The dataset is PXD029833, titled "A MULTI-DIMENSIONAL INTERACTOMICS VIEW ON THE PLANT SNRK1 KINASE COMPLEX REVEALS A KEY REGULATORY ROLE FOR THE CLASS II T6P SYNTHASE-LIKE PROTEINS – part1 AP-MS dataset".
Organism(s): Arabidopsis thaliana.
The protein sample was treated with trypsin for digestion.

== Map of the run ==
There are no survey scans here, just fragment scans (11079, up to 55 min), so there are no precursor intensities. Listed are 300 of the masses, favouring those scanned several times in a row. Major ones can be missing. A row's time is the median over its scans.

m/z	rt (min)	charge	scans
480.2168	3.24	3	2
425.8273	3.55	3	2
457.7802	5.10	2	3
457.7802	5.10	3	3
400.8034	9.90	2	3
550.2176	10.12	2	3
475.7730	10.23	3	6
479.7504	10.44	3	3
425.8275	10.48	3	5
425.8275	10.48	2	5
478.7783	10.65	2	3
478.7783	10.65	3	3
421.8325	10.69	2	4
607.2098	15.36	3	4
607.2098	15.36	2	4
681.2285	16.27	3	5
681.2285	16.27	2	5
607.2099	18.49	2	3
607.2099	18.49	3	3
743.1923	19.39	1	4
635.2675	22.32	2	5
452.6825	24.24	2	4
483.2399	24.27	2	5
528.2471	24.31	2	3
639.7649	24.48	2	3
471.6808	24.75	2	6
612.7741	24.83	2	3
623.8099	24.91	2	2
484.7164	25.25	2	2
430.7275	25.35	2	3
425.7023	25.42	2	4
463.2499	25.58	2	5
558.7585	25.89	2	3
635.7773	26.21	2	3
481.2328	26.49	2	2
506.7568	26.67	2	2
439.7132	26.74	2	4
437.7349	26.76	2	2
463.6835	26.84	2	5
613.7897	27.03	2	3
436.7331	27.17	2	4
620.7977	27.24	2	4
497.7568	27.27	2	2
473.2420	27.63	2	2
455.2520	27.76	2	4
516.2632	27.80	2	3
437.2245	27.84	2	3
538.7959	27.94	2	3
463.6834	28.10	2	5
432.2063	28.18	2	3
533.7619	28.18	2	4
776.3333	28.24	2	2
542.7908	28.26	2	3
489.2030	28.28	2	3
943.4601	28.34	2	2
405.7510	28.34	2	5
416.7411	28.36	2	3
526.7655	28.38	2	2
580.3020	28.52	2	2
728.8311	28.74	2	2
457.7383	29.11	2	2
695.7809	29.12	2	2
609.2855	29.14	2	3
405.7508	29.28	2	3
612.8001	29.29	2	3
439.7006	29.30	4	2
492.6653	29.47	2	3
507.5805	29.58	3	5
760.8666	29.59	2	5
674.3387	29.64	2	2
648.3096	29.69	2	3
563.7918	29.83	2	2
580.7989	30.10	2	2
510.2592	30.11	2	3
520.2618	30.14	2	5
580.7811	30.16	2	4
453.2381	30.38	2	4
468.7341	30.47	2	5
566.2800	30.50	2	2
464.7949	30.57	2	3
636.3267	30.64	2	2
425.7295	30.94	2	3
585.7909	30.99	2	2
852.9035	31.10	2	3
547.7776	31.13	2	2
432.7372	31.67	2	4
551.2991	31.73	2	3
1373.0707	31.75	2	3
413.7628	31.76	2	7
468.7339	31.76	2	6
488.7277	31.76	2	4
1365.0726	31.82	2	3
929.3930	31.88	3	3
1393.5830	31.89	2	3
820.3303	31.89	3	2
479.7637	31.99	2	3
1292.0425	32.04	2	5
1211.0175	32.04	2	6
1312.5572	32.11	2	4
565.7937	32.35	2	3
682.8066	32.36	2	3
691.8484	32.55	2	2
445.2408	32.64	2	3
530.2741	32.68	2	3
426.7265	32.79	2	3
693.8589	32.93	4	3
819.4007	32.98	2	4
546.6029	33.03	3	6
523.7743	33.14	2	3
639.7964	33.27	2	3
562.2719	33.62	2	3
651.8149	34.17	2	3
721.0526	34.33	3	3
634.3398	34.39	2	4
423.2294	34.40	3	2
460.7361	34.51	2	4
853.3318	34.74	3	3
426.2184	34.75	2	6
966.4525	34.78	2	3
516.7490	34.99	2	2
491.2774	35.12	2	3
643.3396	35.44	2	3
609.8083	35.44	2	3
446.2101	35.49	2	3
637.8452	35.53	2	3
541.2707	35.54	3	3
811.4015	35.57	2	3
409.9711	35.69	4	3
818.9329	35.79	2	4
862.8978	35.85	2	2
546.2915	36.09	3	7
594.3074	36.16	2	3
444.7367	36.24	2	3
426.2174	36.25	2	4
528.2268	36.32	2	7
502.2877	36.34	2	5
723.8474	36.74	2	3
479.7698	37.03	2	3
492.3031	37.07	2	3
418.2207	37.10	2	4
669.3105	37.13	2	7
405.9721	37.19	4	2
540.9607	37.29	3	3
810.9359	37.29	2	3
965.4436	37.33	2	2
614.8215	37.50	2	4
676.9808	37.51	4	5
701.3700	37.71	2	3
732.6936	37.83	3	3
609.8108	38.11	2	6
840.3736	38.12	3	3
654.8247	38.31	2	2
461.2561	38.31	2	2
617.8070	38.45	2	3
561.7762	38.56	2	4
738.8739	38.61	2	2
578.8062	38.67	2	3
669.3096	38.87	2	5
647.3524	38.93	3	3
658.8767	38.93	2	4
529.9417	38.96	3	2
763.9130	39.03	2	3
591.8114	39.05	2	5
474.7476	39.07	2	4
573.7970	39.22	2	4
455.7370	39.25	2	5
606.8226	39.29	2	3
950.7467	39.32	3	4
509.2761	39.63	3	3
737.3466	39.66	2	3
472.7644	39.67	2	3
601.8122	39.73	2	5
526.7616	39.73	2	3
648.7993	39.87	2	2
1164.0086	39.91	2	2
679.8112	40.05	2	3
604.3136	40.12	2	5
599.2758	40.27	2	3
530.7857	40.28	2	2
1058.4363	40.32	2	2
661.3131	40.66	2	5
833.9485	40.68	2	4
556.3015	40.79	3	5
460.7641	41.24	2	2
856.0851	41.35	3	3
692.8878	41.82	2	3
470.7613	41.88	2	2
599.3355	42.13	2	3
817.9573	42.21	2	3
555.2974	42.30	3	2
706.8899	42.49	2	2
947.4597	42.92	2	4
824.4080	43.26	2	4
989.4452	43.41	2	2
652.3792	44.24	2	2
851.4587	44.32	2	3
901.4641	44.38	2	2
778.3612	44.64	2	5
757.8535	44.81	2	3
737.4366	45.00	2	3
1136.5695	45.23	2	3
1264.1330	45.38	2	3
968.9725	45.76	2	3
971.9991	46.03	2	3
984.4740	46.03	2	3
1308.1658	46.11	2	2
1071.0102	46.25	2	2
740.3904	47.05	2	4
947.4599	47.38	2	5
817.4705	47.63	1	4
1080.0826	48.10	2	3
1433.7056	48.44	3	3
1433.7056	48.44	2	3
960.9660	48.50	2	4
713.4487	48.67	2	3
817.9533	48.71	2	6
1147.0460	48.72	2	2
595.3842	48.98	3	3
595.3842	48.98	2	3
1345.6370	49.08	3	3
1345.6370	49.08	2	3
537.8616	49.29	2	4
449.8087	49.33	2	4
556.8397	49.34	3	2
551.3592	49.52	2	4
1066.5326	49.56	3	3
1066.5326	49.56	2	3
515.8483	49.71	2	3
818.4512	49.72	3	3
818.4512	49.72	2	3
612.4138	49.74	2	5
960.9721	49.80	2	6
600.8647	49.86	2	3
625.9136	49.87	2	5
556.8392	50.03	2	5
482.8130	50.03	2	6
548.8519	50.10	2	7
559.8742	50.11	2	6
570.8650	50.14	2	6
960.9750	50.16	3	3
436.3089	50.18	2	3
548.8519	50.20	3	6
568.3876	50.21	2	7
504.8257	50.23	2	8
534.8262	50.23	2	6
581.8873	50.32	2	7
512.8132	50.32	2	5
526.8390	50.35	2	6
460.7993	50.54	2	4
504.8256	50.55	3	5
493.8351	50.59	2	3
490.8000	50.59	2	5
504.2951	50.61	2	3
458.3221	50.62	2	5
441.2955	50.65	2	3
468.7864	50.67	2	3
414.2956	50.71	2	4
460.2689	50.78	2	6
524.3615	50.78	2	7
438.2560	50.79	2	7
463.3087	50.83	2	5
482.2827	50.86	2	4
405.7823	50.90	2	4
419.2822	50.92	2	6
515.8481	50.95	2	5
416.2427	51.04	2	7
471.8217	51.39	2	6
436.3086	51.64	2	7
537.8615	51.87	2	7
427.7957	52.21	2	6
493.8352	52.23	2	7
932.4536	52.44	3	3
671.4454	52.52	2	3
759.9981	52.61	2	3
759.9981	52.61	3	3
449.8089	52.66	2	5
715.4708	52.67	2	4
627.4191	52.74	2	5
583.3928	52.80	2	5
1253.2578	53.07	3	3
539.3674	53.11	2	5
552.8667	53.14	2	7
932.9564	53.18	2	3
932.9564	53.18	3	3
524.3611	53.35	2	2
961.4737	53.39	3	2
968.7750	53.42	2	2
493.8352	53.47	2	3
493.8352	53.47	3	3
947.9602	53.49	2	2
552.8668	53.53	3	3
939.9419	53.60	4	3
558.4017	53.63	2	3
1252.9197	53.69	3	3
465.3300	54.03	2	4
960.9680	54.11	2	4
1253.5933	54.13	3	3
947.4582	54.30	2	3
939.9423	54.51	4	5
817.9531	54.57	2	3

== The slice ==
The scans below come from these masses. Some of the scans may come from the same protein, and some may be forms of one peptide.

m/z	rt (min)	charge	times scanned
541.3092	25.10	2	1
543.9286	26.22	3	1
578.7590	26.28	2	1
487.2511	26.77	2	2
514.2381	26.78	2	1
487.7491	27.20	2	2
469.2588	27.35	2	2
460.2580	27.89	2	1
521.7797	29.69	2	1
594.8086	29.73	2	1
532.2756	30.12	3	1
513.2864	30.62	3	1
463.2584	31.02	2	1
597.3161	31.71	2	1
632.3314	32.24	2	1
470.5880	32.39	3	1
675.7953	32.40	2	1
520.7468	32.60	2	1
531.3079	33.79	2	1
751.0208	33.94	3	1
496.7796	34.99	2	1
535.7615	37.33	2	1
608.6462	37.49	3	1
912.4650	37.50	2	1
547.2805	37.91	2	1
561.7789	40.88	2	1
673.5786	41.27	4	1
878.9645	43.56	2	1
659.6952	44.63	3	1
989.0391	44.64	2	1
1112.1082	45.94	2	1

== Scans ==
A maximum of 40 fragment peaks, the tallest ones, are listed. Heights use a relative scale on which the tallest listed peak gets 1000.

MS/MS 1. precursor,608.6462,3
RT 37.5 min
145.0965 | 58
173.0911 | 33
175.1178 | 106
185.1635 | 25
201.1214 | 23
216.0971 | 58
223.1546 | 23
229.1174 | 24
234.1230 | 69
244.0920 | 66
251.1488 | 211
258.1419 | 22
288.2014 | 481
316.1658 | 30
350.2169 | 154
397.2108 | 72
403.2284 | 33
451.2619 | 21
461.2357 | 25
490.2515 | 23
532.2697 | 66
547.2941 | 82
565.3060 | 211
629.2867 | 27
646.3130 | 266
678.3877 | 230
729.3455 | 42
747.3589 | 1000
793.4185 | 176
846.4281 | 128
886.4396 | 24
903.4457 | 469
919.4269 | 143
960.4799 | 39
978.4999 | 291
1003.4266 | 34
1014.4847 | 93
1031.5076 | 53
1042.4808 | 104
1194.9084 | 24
Assignment: LHVTNLDQGVTNEDIR [near certain]
Peak identities: y1 +R at 175.1178 | y2 +I at 288.2014 | y3 +D at 403.2284 | y4 +E at 532.2697 | y5 +N at 646.3130 | y6 +T at 747.3589 | y7 +V at 846.4281 | y8 +G at 903.4457 | y9 +Q at 1031.5076 | b2 +LH at 251.1488 | b3 +V at 350.2169 | b4 +T at 451.2619 | b5 +N at 565.3060 | b6 +L at 678.3877 | b7 +D at 793.4185 | b7^2 at 397.2108 | b8^2 +Q at 461.2357 | b9 +G at 978.4999 | y5-NH3 at 629.2867 | y6-H2O at 729.3455 | y9-NH3 at 1014.4847 | b5-H2O at 547.2941 | b9-H2O at 960.4799 | a2 at 223.1546 | internal VT at 201.1214 | internal TN at 216.0971 | internal LD at 229.1174 | internal DQ at 244.0920 | internal GVT at 258.1419

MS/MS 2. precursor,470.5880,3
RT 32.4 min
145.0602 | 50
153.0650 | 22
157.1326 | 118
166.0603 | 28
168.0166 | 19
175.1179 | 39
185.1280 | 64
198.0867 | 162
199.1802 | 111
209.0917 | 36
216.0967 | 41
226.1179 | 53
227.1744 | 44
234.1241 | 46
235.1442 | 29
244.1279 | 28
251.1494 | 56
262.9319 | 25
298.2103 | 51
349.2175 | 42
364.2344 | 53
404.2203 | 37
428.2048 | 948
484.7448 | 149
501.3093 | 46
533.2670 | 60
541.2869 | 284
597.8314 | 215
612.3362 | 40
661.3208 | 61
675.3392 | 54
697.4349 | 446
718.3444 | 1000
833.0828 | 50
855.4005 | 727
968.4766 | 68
Assignment: GSAILIHGQEQTR [near certain]
Peak identities: y1 +R at 175.1179 | y3 +QT at 404.2203 | y4 +E at 533.2670 | y5 +Q at 661.3208 | y6 +G at 718.3444 | y7 +H at 855.4005 | y7^2 at 428.2048 | y8 +I at 968.4766 | y8^2 at 484.7448 | y9^2 +L at 541.2869 | y10^2 +I at 597.8314 | b2 +GS at 145.0602 | b3 +A at 216.0967 | b3-H2O at 198.0867 | internal AI-CO at 157.1326 | internal AI at 185.1280 | internal IL-CO at 199.1802 | internal IL at 227.1744 | internal IH at 251.1494 | internal AIL at 298.2103 | internal LIH at 364.2344

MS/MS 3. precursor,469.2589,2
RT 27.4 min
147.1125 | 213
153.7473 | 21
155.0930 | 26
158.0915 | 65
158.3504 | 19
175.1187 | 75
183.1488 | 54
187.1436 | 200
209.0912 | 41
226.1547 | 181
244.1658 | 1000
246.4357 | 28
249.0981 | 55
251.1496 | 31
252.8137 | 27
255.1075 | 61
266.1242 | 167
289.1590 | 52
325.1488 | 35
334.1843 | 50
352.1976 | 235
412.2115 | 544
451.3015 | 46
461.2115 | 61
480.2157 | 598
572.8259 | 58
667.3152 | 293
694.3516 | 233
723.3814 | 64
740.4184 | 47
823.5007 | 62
Assignment: TIHQVDPK [toss-up]
Peak identities: y1 +K at 147.1125 | y2 +P at 244.1658 | y6 at 723.3814 | b3 +TIH at 352.1976 | b6 +QVD at 694.3516 | y2-H2O at 226.1547 | b3-H2O at 334.1843 | a2 at 187.1436 | internal IH at 251.1496 | internal HQ at 266.1242

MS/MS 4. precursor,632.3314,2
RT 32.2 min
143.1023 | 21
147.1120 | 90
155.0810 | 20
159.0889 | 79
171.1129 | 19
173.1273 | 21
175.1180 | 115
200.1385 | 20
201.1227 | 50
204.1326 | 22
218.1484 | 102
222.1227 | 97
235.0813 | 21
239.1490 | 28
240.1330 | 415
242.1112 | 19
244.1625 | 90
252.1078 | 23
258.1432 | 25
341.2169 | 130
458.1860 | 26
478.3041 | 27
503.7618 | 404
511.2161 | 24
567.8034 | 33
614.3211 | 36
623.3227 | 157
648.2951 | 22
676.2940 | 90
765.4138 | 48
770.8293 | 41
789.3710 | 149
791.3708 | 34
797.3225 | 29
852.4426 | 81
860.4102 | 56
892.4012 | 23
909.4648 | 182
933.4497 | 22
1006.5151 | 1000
Assignment: EKPGSSEAFIAK [near certain]
Peak identities: y1 +K at 147.1120 | y2 +A at 218.1484 | y4 +FI at 478.3041 | y7 +SEA at 765.4138 | y8 +S at 852.4426 | y9 +G at 909.4648 | y10 +P at 1006.5151 | y10^2 at 503.7618 | y11^2 +K at 567.8034 | b2 +EK at 258.1432 | y2-H2O at 200.1385 | y2-NH3 at 201.1227 | b2-H2O at 240.1330 | precursor-H2O^2 at 623.3227 | internal PG at 155.0810 | internal PGS at 242.1112 | internal PGSSE at 458.1860

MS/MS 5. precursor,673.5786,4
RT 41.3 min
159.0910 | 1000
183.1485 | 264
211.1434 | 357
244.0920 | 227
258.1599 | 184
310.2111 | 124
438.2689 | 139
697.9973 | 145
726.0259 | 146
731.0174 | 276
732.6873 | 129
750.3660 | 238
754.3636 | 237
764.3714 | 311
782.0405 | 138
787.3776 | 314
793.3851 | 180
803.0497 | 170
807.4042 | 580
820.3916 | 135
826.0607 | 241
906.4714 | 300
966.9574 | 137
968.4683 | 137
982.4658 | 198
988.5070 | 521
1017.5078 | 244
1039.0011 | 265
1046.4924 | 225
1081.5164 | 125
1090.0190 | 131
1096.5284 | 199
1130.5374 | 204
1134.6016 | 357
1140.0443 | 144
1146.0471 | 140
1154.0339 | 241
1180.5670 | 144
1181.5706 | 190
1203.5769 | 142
Assignment: unknown

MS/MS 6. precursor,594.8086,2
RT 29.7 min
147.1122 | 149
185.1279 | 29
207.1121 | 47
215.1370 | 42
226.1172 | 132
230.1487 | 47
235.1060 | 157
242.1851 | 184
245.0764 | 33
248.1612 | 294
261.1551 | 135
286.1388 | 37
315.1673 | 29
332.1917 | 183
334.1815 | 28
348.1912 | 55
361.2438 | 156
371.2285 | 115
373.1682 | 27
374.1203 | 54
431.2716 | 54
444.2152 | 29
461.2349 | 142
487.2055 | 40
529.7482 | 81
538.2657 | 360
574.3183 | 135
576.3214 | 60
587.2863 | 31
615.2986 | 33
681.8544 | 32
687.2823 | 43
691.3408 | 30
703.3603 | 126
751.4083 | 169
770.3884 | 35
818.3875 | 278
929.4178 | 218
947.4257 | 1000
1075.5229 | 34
Assignment: LKEDEIEANK [near certain]
Peak identities: y1 +K at 147.1122 | y2 +N at 261.1551 | y3 +A at 332.1917 | y4 +E at 461.2349 | y5 +I at 574.3183 | y6 +E at 703.3603 | y7 +D at 818.3875 | y8 +E at 947.4257 | y9 +K at 1075.5229 | y9^2 at 538.2657 | b2 +LK at 242.1851 | b3 +E at 371.2285 | b5 +DE at 615.2986 | y3-NH3 at 315.1673 | y8-H2O at 929.4178 | y9-NH3^2 at 529.7482 | internal ED at 245.0764 | internal KED at 373.1682 | internal EDE at 374.1203 | internal EDEI at 487.2055

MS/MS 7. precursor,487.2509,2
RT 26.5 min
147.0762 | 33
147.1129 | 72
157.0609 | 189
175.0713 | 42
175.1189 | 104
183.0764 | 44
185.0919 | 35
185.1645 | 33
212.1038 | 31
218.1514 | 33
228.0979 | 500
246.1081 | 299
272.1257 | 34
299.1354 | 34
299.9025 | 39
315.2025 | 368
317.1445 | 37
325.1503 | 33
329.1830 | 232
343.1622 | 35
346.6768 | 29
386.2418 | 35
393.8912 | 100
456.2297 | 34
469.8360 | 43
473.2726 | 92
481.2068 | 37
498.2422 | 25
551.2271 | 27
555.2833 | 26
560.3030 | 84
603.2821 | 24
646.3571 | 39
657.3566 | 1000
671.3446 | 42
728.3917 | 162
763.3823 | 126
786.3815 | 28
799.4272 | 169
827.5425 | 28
Assignment: SSAAPSSAPAK [near certain]
Peak identities: y1 +K at 147.1129 | y2 +A at 218.1514 | y3 +P at 315.2025 | y4 +A at 386.2418 | y5 +S at 473.2726 | y6 +S at 560.3030 | y7 +P at 657.3566 | y7^2 at 329.1830 | y8 +A at 728.3917 | y9 +A at 799.4272 | b2 +SS at 175.0713 | b3 +A at 246.1081 | b4 +A at 317.1445 | b2-H2O at 157.0609 | b3-H2O at 228.0979 | b4-H2O at 299.1354 | a2 at 147.0762 | internal PS at 185.0919 | internal PSS at 272.1257 | internal APSS at 343.1622

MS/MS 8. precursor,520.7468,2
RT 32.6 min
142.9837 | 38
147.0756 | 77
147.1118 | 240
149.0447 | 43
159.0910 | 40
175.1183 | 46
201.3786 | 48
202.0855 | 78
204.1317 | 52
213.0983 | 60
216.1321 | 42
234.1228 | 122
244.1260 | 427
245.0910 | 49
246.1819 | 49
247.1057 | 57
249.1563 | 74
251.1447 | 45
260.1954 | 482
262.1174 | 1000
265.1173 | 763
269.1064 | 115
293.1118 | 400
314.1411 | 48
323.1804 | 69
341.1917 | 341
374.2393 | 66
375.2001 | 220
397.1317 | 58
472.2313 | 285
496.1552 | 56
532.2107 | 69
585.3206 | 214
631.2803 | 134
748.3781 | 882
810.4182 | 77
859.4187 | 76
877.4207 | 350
Assignment: YEYIMHGK [near certain]
Peak identities: y1 +K at 147.1118 | y2 +G at 204.1317 | y3 +H at 341.1917 | y4 +M at 472.2313 | y5 +I at 585.3206 | y6 +Y at 748.3781 | y7 +E at 877.4207 | b2 +YE at 293.1118 | y3-H2O at 323.1804 | a2 at 265.1173 | internal MH at 269.1064

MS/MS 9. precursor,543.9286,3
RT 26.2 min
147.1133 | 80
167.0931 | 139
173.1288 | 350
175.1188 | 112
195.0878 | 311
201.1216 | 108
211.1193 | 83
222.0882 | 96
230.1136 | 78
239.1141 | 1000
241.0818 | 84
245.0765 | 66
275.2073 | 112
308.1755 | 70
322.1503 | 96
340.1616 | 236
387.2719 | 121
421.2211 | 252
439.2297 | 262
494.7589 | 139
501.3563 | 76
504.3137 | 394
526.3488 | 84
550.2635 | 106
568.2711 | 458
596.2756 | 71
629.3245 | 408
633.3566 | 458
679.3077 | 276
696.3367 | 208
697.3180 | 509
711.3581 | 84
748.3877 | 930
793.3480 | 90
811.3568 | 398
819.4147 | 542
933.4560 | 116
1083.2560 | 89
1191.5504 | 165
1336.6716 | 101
Assignment: THTVEENADETQKK [near certain]
Peak identities: y1 +K at 147.1133 | y2 +K at 275.2073 | y4 +TQ at 504.3137 | y5 +E at 633.3566 | y6 +D at 748.3877 | y7 +A at 819.4147 | y8 +N at 933.4560 | y10 +EE at 1191.5504 | y10^2 at 596.2756 | y12^2 +TV at 696.3367 | b2 +TH at 239.1141 | b3 +T at 340.1616 | b4 +V at 439.2297 | b5 +E at 568.2711 | b6 +E at 697.3180 | b7 +N at 811.3568 | y5-H2O^2 at 308.1755 | b3-H2O at 322.1503 | b4-H2O at 421.2211 | b5-H2O at 550.2635 | b6-H2O at 679.3077 | b7-H2O at 793.3480 | a2 at 211.1193 | internal TV-CO at 173.1288 | internal TV at 201.1216 | internal TQ at 230.1136 | internal DE at 245.0765

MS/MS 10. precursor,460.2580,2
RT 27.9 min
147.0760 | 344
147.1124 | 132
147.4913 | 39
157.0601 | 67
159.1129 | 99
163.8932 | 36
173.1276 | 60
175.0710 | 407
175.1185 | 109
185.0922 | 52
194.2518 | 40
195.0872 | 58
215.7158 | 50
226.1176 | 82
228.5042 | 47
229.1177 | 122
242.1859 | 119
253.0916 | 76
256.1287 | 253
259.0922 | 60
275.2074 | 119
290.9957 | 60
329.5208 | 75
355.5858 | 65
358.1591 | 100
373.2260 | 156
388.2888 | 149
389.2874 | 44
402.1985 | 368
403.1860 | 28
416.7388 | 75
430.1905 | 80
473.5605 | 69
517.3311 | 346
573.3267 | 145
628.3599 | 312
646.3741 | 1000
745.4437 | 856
Assignment: SSVEELKK [near certain]
Peak identities: y1 +K at 147.1124 | y2 +K at 275.2074 | y3 +L at 388.2888 | y4 +E at 517.3311 | y5 +E at 646.3741 | y6 +V at 745.4437 | y6^2 at 373.2260 | y7^2 +S at 416.7388 | b2 +SS at 175.0710 | b4 +VE at 403.1860 | y5-H2O at 628.3599 | b2-H2O at 157.0601 | b3-H2O at 256.1287 | a2 at 147.0760 | internal VE at 229.1177 | internal LK at 242.1859 | internal EE at 259.0922 | internal VEE at 358.1591

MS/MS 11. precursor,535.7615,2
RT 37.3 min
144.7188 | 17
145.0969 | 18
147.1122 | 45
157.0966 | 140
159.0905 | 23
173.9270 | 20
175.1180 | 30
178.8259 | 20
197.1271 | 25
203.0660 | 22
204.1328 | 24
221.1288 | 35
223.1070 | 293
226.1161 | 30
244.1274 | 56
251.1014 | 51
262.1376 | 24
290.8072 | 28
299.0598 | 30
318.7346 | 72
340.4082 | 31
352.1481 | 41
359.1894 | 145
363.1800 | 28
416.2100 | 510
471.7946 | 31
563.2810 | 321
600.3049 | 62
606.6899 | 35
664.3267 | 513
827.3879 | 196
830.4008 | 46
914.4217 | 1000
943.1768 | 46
Assignment: GVSYTFGPDK [near certain]
Peak identities: y1 +K at 147.1122 | y2 +D at 262.1376 | y3 +P at 359.1894 | y4 +G at 416.2100 | y5 +F at 563.2810 | y6 +T at 664.3267 | y7 +Y at 827.3879 | y8 +S at 914.4217 | b2 +GV at 157.0966 | b3 +S at 244.1274 | b3-H2O at 226.1161 | internal SY-CO at 223.1070 | internal SY at 251.1014 | internal SYT at 352.1481

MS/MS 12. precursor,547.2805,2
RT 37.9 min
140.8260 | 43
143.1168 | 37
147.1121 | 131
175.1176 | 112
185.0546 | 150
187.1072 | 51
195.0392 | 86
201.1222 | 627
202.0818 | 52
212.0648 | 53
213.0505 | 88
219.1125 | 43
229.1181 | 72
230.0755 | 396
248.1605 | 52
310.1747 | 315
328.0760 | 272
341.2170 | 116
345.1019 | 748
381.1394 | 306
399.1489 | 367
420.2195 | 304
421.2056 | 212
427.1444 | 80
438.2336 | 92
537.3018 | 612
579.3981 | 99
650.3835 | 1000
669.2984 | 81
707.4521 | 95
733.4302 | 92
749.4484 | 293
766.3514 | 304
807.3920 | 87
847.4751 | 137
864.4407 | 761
Assignment: DNDVLVQYK [near certain]
Peak identities: y1 +K at 147.1121 | y2 +Y at 310.1747 | y3 +Q at 438.2336 | y4 +V at 537.3018 | y5 +L at 650.3835 | y6 +V at 749.4484 | b2 +DN at 230.0755 | b3 +D at 345.1019 | y3-H2O at 420.2195 | y3-NH3 at 421.2056 | b2-H2O at 212.0648 | b2-NH3 at 213.0505 | b3-NH3 at 328.0760 | b4-NH3 at 427.1444 | a2 at 202.0818 | internal LVQ at 341.2170

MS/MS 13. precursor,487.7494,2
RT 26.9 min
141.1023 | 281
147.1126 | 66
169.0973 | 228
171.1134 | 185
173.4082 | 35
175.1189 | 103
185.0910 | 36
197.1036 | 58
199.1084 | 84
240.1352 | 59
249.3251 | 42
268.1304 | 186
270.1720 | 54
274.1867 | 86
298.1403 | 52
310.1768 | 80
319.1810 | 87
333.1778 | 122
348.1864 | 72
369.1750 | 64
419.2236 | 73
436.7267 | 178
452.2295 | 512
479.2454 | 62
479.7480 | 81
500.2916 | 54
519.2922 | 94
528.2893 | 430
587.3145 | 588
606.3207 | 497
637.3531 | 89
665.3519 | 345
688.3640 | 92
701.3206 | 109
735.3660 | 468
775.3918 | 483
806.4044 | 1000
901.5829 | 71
Assignment: APAESSGTVR [near certain]
Peak identities: y1 +R at 175.1189 | y2 +V at 274.1867 | y5 +SGT at 519.2922 | y6 +S at 606.3207 | y7 +E at 735.3660 | y8 +A at 806.4044 | y9^2 +P at 452.2295 | b2 +AP at 169.0973 | b3 +A at 240.1352 | b4 +E at 369.1750 | b8 at 701.3206 | a2 at 141.1023 | internal PAE at 298.1403
Probable second peptide in the scan: TPSTPAAGGSK (2+), giving y1 at 147.1126 | b2 at 199.1084 | y4 at 348.1864 | y5 at 419.2236 | y7 at 587.3145 | y8 at 688.3640 | y9 at 775.3918

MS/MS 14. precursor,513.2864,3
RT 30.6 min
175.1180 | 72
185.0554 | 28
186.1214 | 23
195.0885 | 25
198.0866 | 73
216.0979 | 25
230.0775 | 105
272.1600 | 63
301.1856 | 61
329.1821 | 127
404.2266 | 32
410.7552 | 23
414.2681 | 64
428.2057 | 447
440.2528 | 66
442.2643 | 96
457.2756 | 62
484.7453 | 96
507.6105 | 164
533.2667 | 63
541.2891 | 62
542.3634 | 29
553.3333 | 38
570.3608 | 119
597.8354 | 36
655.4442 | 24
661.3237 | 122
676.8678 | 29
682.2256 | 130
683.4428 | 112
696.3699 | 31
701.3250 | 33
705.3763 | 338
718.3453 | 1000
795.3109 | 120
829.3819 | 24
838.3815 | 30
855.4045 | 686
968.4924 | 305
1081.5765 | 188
Compared with scan 2, this peptide measures about 128.10 Da heavier. Shared peaks include that scan's y5, y6, y7, y7^2, y8, y8^2, y9^2 and y10^2.
Assignment: KGSAILIHGQEQTR [near certain]
Peak identities: y1 +R at 175.1180 | y3 +QT at 404.2266 | y4 +E at 533.2667 | y5 +Q at 661.3237 | y6 +G at 718.3453 | y7 +H at 855.4045 | y7^2 at 428.2057 | y8 +I at 968.4924 | y8^2 at 484.7453 | y9 +L at 1081.5765 | y9^2 at 541.2891 | y10^2 +I at 597.8354 | y12^2 +SA at 676.8678 | y13^2 +G at 705.3763 | b2 +KG at 186.1214 | b5 +SAI at 457.2756 | b6 +L at 570.3608 | b7 +I at 683.4428 | b8^2 +H at 410.7552 | y6-NH3 at 701.3250 | y7-NH3 at 838.3815 | y13-H2O^2 at 696.3699 | b5-NH3 at 440.2528 | b6-NH3 at 553.3333 | a6 at 542.3634 | a7 at 655.4442 | precursor-NH3^3 at 507.6105 | internal HG at 195.0885 | internal GSA-H2O at 198.0866 | internal GSA at 216.0979 | internal SAI at 272.1600 | internal GSAI at 329.1821

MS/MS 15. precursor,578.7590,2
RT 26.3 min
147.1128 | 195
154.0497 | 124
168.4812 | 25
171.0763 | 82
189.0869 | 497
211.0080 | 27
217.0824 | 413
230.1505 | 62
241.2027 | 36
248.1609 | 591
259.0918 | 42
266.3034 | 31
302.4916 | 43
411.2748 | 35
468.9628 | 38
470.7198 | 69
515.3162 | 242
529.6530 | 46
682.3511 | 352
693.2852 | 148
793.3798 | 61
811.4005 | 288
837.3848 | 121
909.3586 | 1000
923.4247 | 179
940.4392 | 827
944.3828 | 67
Assignment: SEEEYRDTK [near certain]
Peak identities: y1 +K at 147.1128 | y2 +T at 248.1609 | y5 +YRD at 682.3511 | y6 +E at 811.4005 | y7 +E at 940.4392 | y7^2 at 470.7198 | b2 +SE at 217.0824 | b7 at 909.3586 | y2-H2O at 230.1505 | y6-H2O at 793.3798 | a2 at 189.0869 | internal EE at 259.0918

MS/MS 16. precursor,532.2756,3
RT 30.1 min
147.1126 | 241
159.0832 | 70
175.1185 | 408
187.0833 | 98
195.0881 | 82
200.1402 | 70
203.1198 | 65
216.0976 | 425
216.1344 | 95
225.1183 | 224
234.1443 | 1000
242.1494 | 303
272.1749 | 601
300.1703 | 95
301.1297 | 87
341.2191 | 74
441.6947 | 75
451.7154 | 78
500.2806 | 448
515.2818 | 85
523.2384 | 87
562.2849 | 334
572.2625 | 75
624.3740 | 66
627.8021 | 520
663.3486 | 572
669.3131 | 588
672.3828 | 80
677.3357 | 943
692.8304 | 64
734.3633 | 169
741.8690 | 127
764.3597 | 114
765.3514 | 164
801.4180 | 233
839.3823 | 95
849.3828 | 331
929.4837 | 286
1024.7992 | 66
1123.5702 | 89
Assignment: LQVMGHQENRPSAK [near certain]
Peak identities: y1 +K at 147.1126 | y6 at 672.3828 | y7 +E at 801.4180 | y8 +Q at 929.4837 | y10 +GH at 1123.5702 | y10^2 at 562.2849 | y11^2 +M at 627.8021 | y12^2 +V at 677.3357 | b2 +LQ at 242.1494 | b3 +V at 341.2191 | y2-H2O at 200.1402

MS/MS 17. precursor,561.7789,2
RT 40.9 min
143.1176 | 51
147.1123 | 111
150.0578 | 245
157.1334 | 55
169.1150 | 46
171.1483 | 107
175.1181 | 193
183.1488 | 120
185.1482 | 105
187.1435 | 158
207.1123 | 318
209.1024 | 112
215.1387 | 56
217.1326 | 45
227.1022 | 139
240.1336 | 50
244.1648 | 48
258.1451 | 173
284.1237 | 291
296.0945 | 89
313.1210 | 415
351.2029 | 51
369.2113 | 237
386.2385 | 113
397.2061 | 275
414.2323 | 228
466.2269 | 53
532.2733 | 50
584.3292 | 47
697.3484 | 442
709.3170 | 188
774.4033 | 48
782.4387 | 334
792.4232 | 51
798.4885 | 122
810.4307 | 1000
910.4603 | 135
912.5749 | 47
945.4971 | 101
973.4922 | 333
Assignment: KEGVPEGLYM [near certain]
Peak identities: y1 +M at 150.0578 | y2 +Y at 313.1210 | y6 at 709.3170 | b2 +KE at 258.1451 | b4 +GV at 414.2323 | b7 +PEG at 697.3484 | b8 +L at 810.4307 | b9 +Y at 973.4922 | b2-H2O at 240.1336 | b4-NH3 at 397.2061 | b8-H2O at 792.4232 | a4 at 386.2385 | a8 at 782.4387 | a9 at 945.4971 | internal PE at 227.1022 | internal PEG at 284.1237

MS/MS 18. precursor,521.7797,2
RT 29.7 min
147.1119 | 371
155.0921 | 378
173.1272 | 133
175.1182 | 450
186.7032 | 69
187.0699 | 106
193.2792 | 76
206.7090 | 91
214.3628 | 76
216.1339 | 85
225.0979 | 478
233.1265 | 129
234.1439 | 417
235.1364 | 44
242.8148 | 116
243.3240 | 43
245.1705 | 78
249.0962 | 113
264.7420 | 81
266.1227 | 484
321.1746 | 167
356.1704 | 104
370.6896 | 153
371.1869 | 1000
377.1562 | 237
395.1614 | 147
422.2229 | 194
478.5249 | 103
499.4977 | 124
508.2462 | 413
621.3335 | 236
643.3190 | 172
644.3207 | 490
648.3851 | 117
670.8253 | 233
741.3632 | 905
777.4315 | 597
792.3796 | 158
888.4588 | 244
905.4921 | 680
Assignment: HQELLTSSK [near certain]
Peak identities: y1 +K at 147.1119 | y2 +S at 234.1439 | y3 +S at 321.1746 | y4 +T at 422.2229 | y6 +LL at 648.3851 | y7 +E at 777.4315 | y8 +Q at 905.4921 | b2 +HQ at 266.1227 | b3 +E at 395.1614 | b4 +L at 508.2462 | b5 +L at 621.3335 | y2-H2O at 216.1339 | y8-NH3 at 888.4588 | b2-NH3 at 249.0962 | b3-H2O at 377.1562 | b7-NH3 at 792.3796 | internal QEL at 371.1869

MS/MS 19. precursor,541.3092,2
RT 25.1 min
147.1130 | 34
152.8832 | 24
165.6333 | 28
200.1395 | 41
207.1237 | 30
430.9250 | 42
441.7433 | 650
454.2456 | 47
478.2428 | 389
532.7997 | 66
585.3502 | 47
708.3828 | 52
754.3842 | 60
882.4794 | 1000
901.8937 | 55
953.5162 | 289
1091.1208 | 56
Assignment: KAPAERPNAK [very likely]
Peak identities: y1 +K at 147.1130 | y5 at 585.3502 | y8 +PAE at 882.4794 | y8^2 at 441.7433 | y9 +A at 953.5162 | b2 +KA at 200.1395 | precursor-NH3^2 at 532.7997

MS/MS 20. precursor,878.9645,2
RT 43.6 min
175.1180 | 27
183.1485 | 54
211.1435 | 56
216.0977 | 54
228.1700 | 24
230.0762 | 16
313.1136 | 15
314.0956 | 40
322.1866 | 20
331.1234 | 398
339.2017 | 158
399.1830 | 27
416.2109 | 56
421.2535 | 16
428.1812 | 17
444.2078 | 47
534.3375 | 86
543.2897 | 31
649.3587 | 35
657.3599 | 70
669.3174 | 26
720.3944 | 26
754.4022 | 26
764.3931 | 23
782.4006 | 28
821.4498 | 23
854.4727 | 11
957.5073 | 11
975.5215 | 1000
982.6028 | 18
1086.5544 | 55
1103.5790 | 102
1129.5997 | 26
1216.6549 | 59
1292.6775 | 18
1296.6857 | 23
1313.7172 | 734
Assignment: TNDLPLQPGTADLVFR [near certain]
Peak identities: y1 +R at 175.1180 | y2 +F at 322.1866 | y3 +V at 421.2535 | y4 +L at 534.3375 | y5 +D at 649.3587 | y6 +A at 720.3944 | y7 +T at 821.4498 | y9 +PG at 975.5215 | y10 +Q at 1103.5790 | y11 +L at 1216.6549 | y12 +P at 1313.7172 | y12^2 at 657.3599 | b2 +TN at 216.0977 | b3 +D at 331.1234 | b4 +L at 444.2078 | b7 +PLQ at 782.4006 | y9-H2O at 957.5073 | y10-NH3 at 1086.5544 | y10-H2O^2 at 543.2897 | y12-NH3 at 1296.6857 | b3-H2O at 313.1136 | b3-NH3 at 314.0956 | b7-H2O at 764.3931 | a4 at 416.2109 | a7 at 754.4022 | internal LP-CO at 183.1485 | internal LP at 211.1435 | internal ND at 230.0762 | internal PLQ at 339.2017

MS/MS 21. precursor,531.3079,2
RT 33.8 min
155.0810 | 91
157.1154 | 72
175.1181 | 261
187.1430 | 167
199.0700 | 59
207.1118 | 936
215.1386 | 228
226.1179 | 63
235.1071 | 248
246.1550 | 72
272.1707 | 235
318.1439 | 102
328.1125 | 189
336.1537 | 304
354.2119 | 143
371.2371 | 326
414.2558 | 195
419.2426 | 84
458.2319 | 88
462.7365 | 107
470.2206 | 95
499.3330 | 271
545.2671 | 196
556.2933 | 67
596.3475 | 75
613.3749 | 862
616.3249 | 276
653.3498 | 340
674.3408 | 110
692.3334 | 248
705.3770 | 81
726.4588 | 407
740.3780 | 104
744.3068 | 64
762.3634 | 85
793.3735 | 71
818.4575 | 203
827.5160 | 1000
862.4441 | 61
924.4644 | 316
Assignment: SFTINKPVR [near certain]
Peak identities: y1 +R at 175.1181 | y3 +PV at 371.2371 | y4 +K at 499.3330 | y5 +N at 613.3749 | y6 +I at 726.4588 | y7^2 +T at 414.2558 | b2 +SF at 235.1071 | b3 +T at 336.1537 | y3-NH3 at 354.2119 | y5-NH3 at 596.3475 | b3-H2O at 318.1439 | b5-H2O at 545.2671 | b6-NH3 at 674.3408 | a2 at 207.1118 | internal TI-CO at 187.1430 | internal TI at 215.1386

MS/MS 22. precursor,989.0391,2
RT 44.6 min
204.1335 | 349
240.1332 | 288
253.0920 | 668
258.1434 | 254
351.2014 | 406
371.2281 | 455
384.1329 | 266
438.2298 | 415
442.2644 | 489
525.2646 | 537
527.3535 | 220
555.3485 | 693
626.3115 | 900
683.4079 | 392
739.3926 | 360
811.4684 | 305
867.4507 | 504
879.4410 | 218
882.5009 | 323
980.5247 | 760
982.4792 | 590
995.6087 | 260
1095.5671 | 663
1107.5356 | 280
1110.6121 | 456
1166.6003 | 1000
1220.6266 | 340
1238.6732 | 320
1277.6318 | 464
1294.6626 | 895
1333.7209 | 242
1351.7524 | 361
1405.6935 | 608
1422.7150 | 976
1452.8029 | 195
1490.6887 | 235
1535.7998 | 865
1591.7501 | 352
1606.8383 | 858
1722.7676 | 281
Assignment: KEIALQQALDQITSSFGK [near certain]
Peak identities: y2 +GK at 204.1335 | y3 +F at 351.2014 | y4 +S at 438.2298 | y5 +S at 525.2646 | y6 +T at 626.3115 | y7 +I at 739.3926 | y8 +Q at 867.4507 | y9 +D at 982.4792 | y10 +L at 1095.5671 | y11 +A at 1166.6003 | y12 +Q at 1294.6626 | y13 +Q at 1422.7150 | y14 +L at 1535.7998 | y15 +A at 1606.8383 | b2 +KE at 258.1434 | b3 +I at 371.2281 | b4 +A at 442.2644 | b5 +L at 555.3485 | b6 +Q at 683.4079 | b7 +Q at 811.4684 | b8 +A at 882.5009 | b10 +LD at 1110.6121 | b11 +Q at 1238.6732 | b12 +I at 1351.7524 | b13 +T at 1452.8029 | y12-NH3 at 1277.6318 | y13-NH3 at 1405.6935 | b2-H2O at 240.1332 | a5 at 527.3535 | precursor-NH3^2 at 980.5247

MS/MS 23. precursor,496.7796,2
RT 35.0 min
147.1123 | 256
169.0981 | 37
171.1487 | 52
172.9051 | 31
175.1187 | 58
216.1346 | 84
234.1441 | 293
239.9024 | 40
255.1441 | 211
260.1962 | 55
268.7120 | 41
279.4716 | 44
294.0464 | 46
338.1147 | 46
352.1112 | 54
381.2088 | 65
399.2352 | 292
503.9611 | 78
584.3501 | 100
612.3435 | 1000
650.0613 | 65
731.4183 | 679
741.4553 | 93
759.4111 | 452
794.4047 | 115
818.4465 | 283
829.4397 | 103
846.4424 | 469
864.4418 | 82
Assignment: RLEVNFSK [very likely]
Peak identities: y1 +K at 147.1123 | y2 +S at 234.1441 | y3 +F at 381.2088 | b3 +RLE at 399.2352 | b5 +VN at 612.3435 | b6 +F at 759.4111 | b7 +S at 846.4424 | y2-H2O at 216.1346 | a5 at 584.3501 | a6 at 731.4183 | a7 at 818.4465

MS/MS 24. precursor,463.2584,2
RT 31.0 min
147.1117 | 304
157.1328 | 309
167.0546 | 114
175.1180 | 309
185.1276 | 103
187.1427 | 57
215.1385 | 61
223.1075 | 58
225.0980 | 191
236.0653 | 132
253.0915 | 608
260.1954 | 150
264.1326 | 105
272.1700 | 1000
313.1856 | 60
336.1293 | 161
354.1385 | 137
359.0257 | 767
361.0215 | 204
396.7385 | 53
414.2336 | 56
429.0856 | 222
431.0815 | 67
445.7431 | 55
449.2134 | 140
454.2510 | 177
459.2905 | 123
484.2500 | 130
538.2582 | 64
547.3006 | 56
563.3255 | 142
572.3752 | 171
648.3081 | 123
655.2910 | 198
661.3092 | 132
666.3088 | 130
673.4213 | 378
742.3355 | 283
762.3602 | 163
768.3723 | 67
Assignment: DHTIAQIK [near certain]
Peak identities: y1 +K at 147.1117 | y2 +I at 260.1954 | y4 +AQ at 459.2905 | y5 +I at 572.3752 | y6 +T at 673.4213 | b2 +DH at 253.0915 | b3 +T at 354.1385 | b5 +IA at 538.2582 | y7-H2O^2 at 396.7385 | b3-H2O at 336.1293 | b4-H2O at 449.2134 | b6-H2O at 648.3081 | a2 at 225.0980 | precursor-H2O^2 at 454.2510 | internal IAQ at 313.1856 | internal TIAQ at 414.2336

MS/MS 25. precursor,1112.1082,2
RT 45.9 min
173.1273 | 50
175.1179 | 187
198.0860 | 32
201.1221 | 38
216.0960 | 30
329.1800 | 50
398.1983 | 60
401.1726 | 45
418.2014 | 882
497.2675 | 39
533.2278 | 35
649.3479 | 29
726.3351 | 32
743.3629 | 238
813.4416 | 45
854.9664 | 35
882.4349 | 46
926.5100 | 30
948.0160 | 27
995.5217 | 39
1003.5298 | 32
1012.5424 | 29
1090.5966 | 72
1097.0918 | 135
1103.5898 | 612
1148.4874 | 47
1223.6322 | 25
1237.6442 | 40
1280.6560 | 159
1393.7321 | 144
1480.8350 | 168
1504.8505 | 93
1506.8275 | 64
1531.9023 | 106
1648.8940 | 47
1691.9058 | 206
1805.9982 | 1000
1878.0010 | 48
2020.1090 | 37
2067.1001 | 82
Assignment: SLQSVGQIIGEVLRPLDNER [near certain]
Peak identities: y1 +R at 175.1179 | y3 +NE at 418.2014 | y4 +D at 533.2278 | y6 +PL at 743.3629 | y8 +LR at 1012.5424 | y11^2 +GEV at 649.3479 | y15^2 at 854.9664 | y17^2 +SV at 948.0160 | b2 +SL at 201.1221 | b3 +Q at 329.1800 | b8 at 813.4416 | b14 at 1480.8350 | b17 +PLD at 1805.9982 | y3-NH3 at 401.1726 | y6-NH3 at 726.3351 | y7-NH3 at 882.4349 | y8-NH3 at 995.5217 | y10-NH3 at 1223.6322 | y11-NH3 at 1280.6560 | y12-NH3 at 1393.7321 | y13-NH3 at 1506.8275 | y15-NH3 at 1691.9058 | y17-NH3 at 1878.0010 | y18-NH3^2 at 1003.5298 | b4-H2O at 398.1983 | b5-H2O at 497.2675 | a2 at 173.1273 | precursor-NH3^2 at 1103.5898 | internal QS-H2O at 198.0860 | internal QS at 216.0960

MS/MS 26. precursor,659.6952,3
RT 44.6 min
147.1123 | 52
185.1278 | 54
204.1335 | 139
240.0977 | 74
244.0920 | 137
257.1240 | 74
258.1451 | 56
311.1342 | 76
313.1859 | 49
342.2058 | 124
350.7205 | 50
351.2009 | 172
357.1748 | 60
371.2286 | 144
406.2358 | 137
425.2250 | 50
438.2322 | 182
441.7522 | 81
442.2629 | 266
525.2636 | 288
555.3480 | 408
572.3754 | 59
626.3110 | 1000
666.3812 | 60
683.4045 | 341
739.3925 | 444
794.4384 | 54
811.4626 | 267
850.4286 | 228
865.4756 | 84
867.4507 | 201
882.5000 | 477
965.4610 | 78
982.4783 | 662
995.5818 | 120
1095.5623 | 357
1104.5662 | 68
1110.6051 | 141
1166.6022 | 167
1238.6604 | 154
The same neutral mass as scan 22, in a different charge state and at about the same time. Recurring here: scan 22's y4, y5, y6, y7, y8, y9, y10 and y11.
Assignment: KEIALQQALDQITSSFGK [near certain]
Peak identities: y1 +K at 147.1123 | y2 +G at 204.1335 | y3 +F at 351.2009 | y4 +S at 438.2322 | y5 +S at 525.2636 | y6 +T at 626.3110 | y7 +I at 739.3925 | y8 +Q at 867.4507 | y9 +D at 982.4783 | y10 +L at 1095.5623 | y11 +A at 1166.6022 | b2 +KE at 258.1451 | b3 +I at 371.2286 | b4 +A at 442.2629 | b5 +L at 555.3480 | b6 +Q at 683.4045 | b6^2 at 342.2058 | b7 +Q at 811.4626 | b7^2 at 406.2358 | b8 +A at 882.5000 | b8^2 at 441.7522 | b9 +L at 995.5818 | b10 +D at 1110.6051 | b11 +Q at 1238.6604 | y8-NH3 at 850.4286 | y8-H2O^2 at 425.2250 | y9-NH3 at 965.4610 | b6-NH3 at 666.3812 | b7-NH3 at 794.4384 | b8-NH3 at 865.4756 | internal IA at 185.1278 | internal DQ at 244.0920 | internal QQ at 257.1240 | internal ALQ at 313.1859 | internal LDQ at 357.1748

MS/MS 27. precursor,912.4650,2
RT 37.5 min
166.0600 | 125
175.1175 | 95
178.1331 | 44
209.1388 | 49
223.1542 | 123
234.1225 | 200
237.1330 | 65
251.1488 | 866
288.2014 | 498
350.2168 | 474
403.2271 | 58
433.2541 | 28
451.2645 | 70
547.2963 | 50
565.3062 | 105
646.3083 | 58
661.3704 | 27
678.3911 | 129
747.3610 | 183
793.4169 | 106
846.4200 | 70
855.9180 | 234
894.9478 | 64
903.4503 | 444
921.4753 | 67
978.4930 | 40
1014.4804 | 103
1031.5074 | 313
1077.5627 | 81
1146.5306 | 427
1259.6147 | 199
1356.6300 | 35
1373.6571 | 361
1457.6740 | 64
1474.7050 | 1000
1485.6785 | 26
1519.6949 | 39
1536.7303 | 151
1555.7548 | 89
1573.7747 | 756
Same neutral mass as scan 1, in a different charge state and at about the same time. Recurring here: scan 1's y1, y2, y3, y5, y6, y7, y8 and y9.
Assignment: LHVTNLDQGVTNEDIR [near certain]
Peak identities: y1 +R at 175.1175 | y2 +I at 288.2014 | y3 +D at 403.2271 | y5 +NE at 646.3083 | y6 +T at 747.3610 | y7 +V at 846.4200 | y8 +G at 903.4503 | y9 +Q at 1031.5074 | y10 +D at 1146.5306 | y11 +L at 1259.6147 | y12 +N at 1373.6571 | y13 +T at 1474.7050 | y14 +V at 1573.7747 | y15^2 +H at 855.9180 | b2 +LH at 251.1488 | b3 +V at 350.2168 | b4 +T at 451.2645 | b5 +N at 565.3062 | b6 +L at 678.3911 | b7 +D at 793.4169 | b8 +Q at 921.4753 | b9 +G at 978.4930 | b10 +V at 1077.5627 | b14 at 1536.7303 | y9-NH3 at 1014.4804 | y12-NH3 at 1356.6300 | y13-NH3 at 1457.6740 | y14-H2O at 1555.7548 | b4-H2O at 433.2541 | b5-H2O at 547.2963 | b14-NH3 at 1519.6949 | a2 at 223.1542 | internal HV-CO at 209.1388 | internal HV at 237.1330

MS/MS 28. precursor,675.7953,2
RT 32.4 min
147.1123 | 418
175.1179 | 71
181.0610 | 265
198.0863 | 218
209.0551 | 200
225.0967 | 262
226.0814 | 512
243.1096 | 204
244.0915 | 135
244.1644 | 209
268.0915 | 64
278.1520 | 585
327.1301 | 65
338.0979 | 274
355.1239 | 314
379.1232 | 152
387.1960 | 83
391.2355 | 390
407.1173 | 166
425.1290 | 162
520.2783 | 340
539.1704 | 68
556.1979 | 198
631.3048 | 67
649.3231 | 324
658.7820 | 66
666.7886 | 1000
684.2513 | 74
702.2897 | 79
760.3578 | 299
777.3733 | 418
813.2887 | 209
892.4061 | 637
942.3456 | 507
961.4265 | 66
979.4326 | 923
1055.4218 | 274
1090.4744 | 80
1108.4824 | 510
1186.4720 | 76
Assignment: QNESDQEELMK [near certain]
Peak identities: y1 +K at 147.1123 | y2 +M at 278.1520 | y3 +L at 391.2355 | y4 +E at 520.2783 | y5 +E at 649.3231 | y6 +Q at 777.3733 | y7 +D at 892.4061 | y8 +S at 979.4326 | y9 +E at 1108.4824 | b2 +QN at 243.1096 | y5-H2O at 631.3048 | y6-NH3 at 760.3578 | y8-H2O at 961.4265 | y9-H2O at 1090.4744 | b2-H2O at 225.0967 | b2-NH3 at 226.0814 | b3-NH3 at 355.1239 | b5-H2O at 556.1979 | b6-H2O at 684.2513 | b7-H2O at 813.2887 | b8-H2O at 942.3456 | b9-H2O at 1055.4218 | b10-H2O at 1186.4720 | precursor-H2O^2 at 666.7886 | internal NE at 244.0915

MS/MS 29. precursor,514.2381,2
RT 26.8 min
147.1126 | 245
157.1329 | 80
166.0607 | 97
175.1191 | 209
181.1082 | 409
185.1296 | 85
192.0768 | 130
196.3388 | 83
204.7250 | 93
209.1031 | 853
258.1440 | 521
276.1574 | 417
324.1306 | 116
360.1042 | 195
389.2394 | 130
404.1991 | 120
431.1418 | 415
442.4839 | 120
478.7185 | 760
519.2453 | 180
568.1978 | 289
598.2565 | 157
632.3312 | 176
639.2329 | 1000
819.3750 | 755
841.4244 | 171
Assignment: AHDDEAIEK [near certain]
Peak identities: y1 +K at 147.1126 | y2 +E at 276.1574 | y3 +I at 389.2394 | y7 at 819.3750 | y8^2 +H at 478.7185 | b2 +AH at 209.1031 | b3 +D at 324.1306 | b5 +DE at 568.1978 | b6 +A at 639.2329 | y2-H2O at 258.1440 | a2 at 181.1082 | internal AI-CO at 157.1329 | internal AI at 185.1296 | internal DDE at 360.1042 | internal DDEA at 431.1418

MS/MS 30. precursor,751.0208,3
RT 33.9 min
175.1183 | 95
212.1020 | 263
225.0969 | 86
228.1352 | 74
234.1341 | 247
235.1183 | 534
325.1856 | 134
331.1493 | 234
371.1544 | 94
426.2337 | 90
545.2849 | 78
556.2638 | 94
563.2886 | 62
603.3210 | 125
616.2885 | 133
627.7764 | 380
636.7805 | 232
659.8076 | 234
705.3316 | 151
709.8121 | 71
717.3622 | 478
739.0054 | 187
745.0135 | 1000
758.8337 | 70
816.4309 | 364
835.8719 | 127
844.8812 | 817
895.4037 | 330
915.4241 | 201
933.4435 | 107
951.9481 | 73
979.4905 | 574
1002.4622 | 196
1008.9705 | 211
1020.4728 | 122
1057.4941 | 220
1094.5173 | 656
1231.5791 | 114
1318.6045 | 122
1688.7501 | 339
Assignment: HPNITPGTDSHDYVNSNLNR [near certain]
Peak identities: y1 +R at 175.1183 | y5 at 603.3210 | y7 +VN at 816.4309 | y8 +Y at 979.4905 | y9 +D at 1094.5173 | y10 +H at 1231.5791 | y10^2 at 616.2885 | y11 +S at 1318.6045 | y11^2 at 659.8076 | y15 at 1688.7501 | y15^2 at 844.8812 | y16^2 +T at 895.4037 | y17^2 +I at 951.9481 | y18^2 +N at 1008.9705 | y19^2 +P at 1057.4941 | y19^3 at 705.3316 | b2 +HP at 235.1183 | b5 +NIT at 563.2886 | b7 +PG at 717.3622 | b9 +TD at 933.4435 | b10 +S at 1020.4728 | b12^2 +HD at 636.7805 | y15-H2O^2 at 835.8719 | b3-H2O at 331.1493 | b5-H2O at 545.2849 | b9-H2O at 915.4241 | b10-H2O at 1002.4622 | b12-H2O^2 at 627.7764 | b14-H2O^2 at 758.8337 | precursor-H2O^3 at 745.0135 | internal PN at 212.1020 | internal SH at 225.0969 | internal NI at 228.1352 | internal PNI at 325.1856 | internal PGTD at 371.1544 | internal PNIT at 426.2337

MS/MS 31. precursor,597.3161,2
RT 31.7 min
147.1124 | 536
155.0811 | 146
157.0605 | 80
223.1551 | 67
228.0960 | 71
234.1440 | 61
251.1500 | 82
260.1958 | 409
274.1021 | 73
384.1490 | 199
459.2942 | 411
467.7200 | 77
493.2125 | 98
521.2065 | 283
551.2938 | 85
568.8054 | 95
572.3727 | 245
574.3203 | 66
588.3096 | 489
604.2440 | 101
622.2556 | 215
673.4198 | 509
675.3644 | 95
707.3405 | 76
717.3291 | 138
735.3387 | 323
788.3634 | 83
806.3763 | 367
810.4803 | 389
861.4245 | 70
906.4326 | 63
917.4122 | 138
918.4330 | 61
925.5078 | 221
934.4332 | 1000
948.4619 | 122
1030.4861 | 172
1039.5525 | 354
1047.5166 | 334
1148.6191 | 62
Relative to scan 24, the neutral mass is about 268.12 Da heavier. Shared peaks include scan 24's y1, y2, y4, y5 and y6. Moved by the same mass: that scan's b2 to 521.2065 (b5 here), b3 to 622.2556 (b6 here), b5 to 806.3763 (b8 here).
Assignment: GPNDHTIAQIK [near certain]
Peak identities: y1 +K at 147.1124 | y2 +I at 260.1958 | y4 +AQ at 459.2942 | y5 +I at 572.3727 | y6 +T at 673.4198 | y7 +H at 810.4803 | y8 +D at 925.5078 | y9 +N at 1039.5525 | y10^2 +P at 568.8054 | b2 +GP at 155.0811 | b4 +ND at 384.1490 | b5 +H at 521.2065 | b6 +T at 622.2556 | b7 +I at 735.3387 | b8 +A at 806.3763 | b9 +Q at 934.4332 | b9^2 at 467.7200 | b10 +I at 1047.5166 | b6-H2O at 604.2440 | b7-H2O at 717.3291 | b8-H2O at 788.3634 | b9-NH3 at 917.4122 | b10-NH3 at 1030.4861 | a5 at 493.2125 | a7 at 707.3405 | precursor-H2O^2 at 588.3096

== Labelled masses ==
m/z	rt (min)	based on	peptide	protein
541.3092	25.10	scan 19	KAPAERPNAK	non-specific serine/threonine protein kinase (Q9MAI7)
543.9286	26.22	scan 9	THTVEENADETQKK	RH51
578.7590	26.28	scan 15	SEEEYRDTK	Uncharacterized protein (A0A178UJH9)
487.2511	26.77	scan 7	SSAAPSSAPAK	At5g08670 (or a close relative)
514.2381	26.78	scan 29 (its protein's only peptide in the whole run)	AHDDEAIEK	NRPB4 (rests on one peptide)
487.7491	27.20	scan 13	APAESSGTVR	non-specific serine/threonine protein kinase (Q9MAI7)
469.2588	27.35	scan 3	TIHQVDPK (uncertain)	Uncharacterized protein (A0A178UJH9), if the peptide is right
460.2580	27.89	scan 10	SSVEELKK	RH51
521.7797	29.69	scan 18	HQELLTSSK	DRP3A
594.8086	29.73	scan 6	LKEDEIEANK	Uncharacterized protein At5g13310 (Q9LYU5)
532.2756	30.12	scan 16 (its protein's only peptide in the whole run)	LQVMGHQENRPSAK	Putative mitochondrial carrier protein (Q9LFW2) (rests on one peptide)
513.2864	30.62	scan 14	KGSAILIHGQEQTR	RNA helicase (A0A5S9XEJ1)
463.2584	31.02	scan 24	DHTIAQIK	CCT6A (or a close relative)
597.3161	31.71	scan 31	GPNDHTIAQIK	CCT6A (or a close relative)
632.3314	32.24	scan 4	EKPGSSEAFIAK	non-specific serine/threonine protein kinase (Q9MAI7)
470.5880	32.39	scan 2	GSAILIHGQEQTR	RNA helicase (A0A5S9XEJ1)
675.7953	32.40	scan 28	QNESDQEELMK	At2g19490
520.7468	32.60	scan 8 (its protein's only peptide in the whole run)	YEYIMHGK	NRPB8B (or a close relative) (rests on one peptide)
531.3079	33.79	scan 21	SFTINKPVR	ALY4
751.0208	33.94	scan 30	HPNITPGTDSHDYVNSNLNR	At1g43190
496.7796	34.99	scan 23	RLEVNFSK	At1g43190
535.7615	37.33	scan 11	GVSYTFGPDK	TOPP2 (or a close relative)
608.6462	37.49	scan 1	LHVTNLDQGVTNEDIR	ALY4
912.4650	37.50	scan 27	LHVTNLDQGVTNEDIR	ALY4
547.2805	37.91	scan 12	DNDVLVQYK	XPO1 (or a close relative)
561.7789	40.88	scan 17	KEGVPEGLYM	RPT2A (or a close relative)
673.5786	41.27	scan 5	unassigned	-
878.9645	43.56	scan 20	TNDLPLQPGTADLVFR	Adenylyl cyclase (Q1JPP0)
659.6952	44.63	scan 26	KEIALQQALDQITSSFGK	At2g19490
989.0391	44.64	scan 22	KEIALQQALDQITSSFGK	At2g19490
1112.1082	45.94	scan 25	SLQSVGQIIGEVLRPLDNER	RPT4B (or a close relative)

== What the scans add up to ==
- Scans 1, 21 and 27: 2 peptides of THO complex subunit 4D (ALY4, Q6NQ72). These scans cover residues 57-65 and 95-110 of its 288 residues.
- Scans 2 and 14: 2 peptides of RNA helicase (AT9943_LOCUS11748, A0A5S9XEJ1). These scans cover residues 457-470 of its 610 residues.
- Scans 4, 13 and 19: 3 peptides of non-specific serine/threonine protein kinase (Q9MAI7). These scans cover residues 260-269, 311-320 and 608-619 of its 690 residues.
- Scans 9 and 10: 2 peptides of DEAD-box ATP-dependent RNA helicase 51 (RH51, Q9LIH9). These scans cover residues 7-14 and 34-47 of its 568 residues.
- Scans 22, 26 and 28: 2 peptides of DNA repair protein recA homolog 3, mitochondrial (At2g19490, Q9ZUP2). These scans cover residues 58-75 and 366-376 of its 430 residues.
- Scans 23 and 30: 2 peptides of Polypyrimidine tract-binding protein homolog 3 (At1g43190, Q6ICX4). These scans cover residues 311-338 of its 432 residues.
- Scans 24 and 31: 2 peptides of T-complex protein 1 subunit zeta 1 (CCT6A, Q9M888). These scans cover residues 381-391 of its 535 residues. Each could also come from a close relative.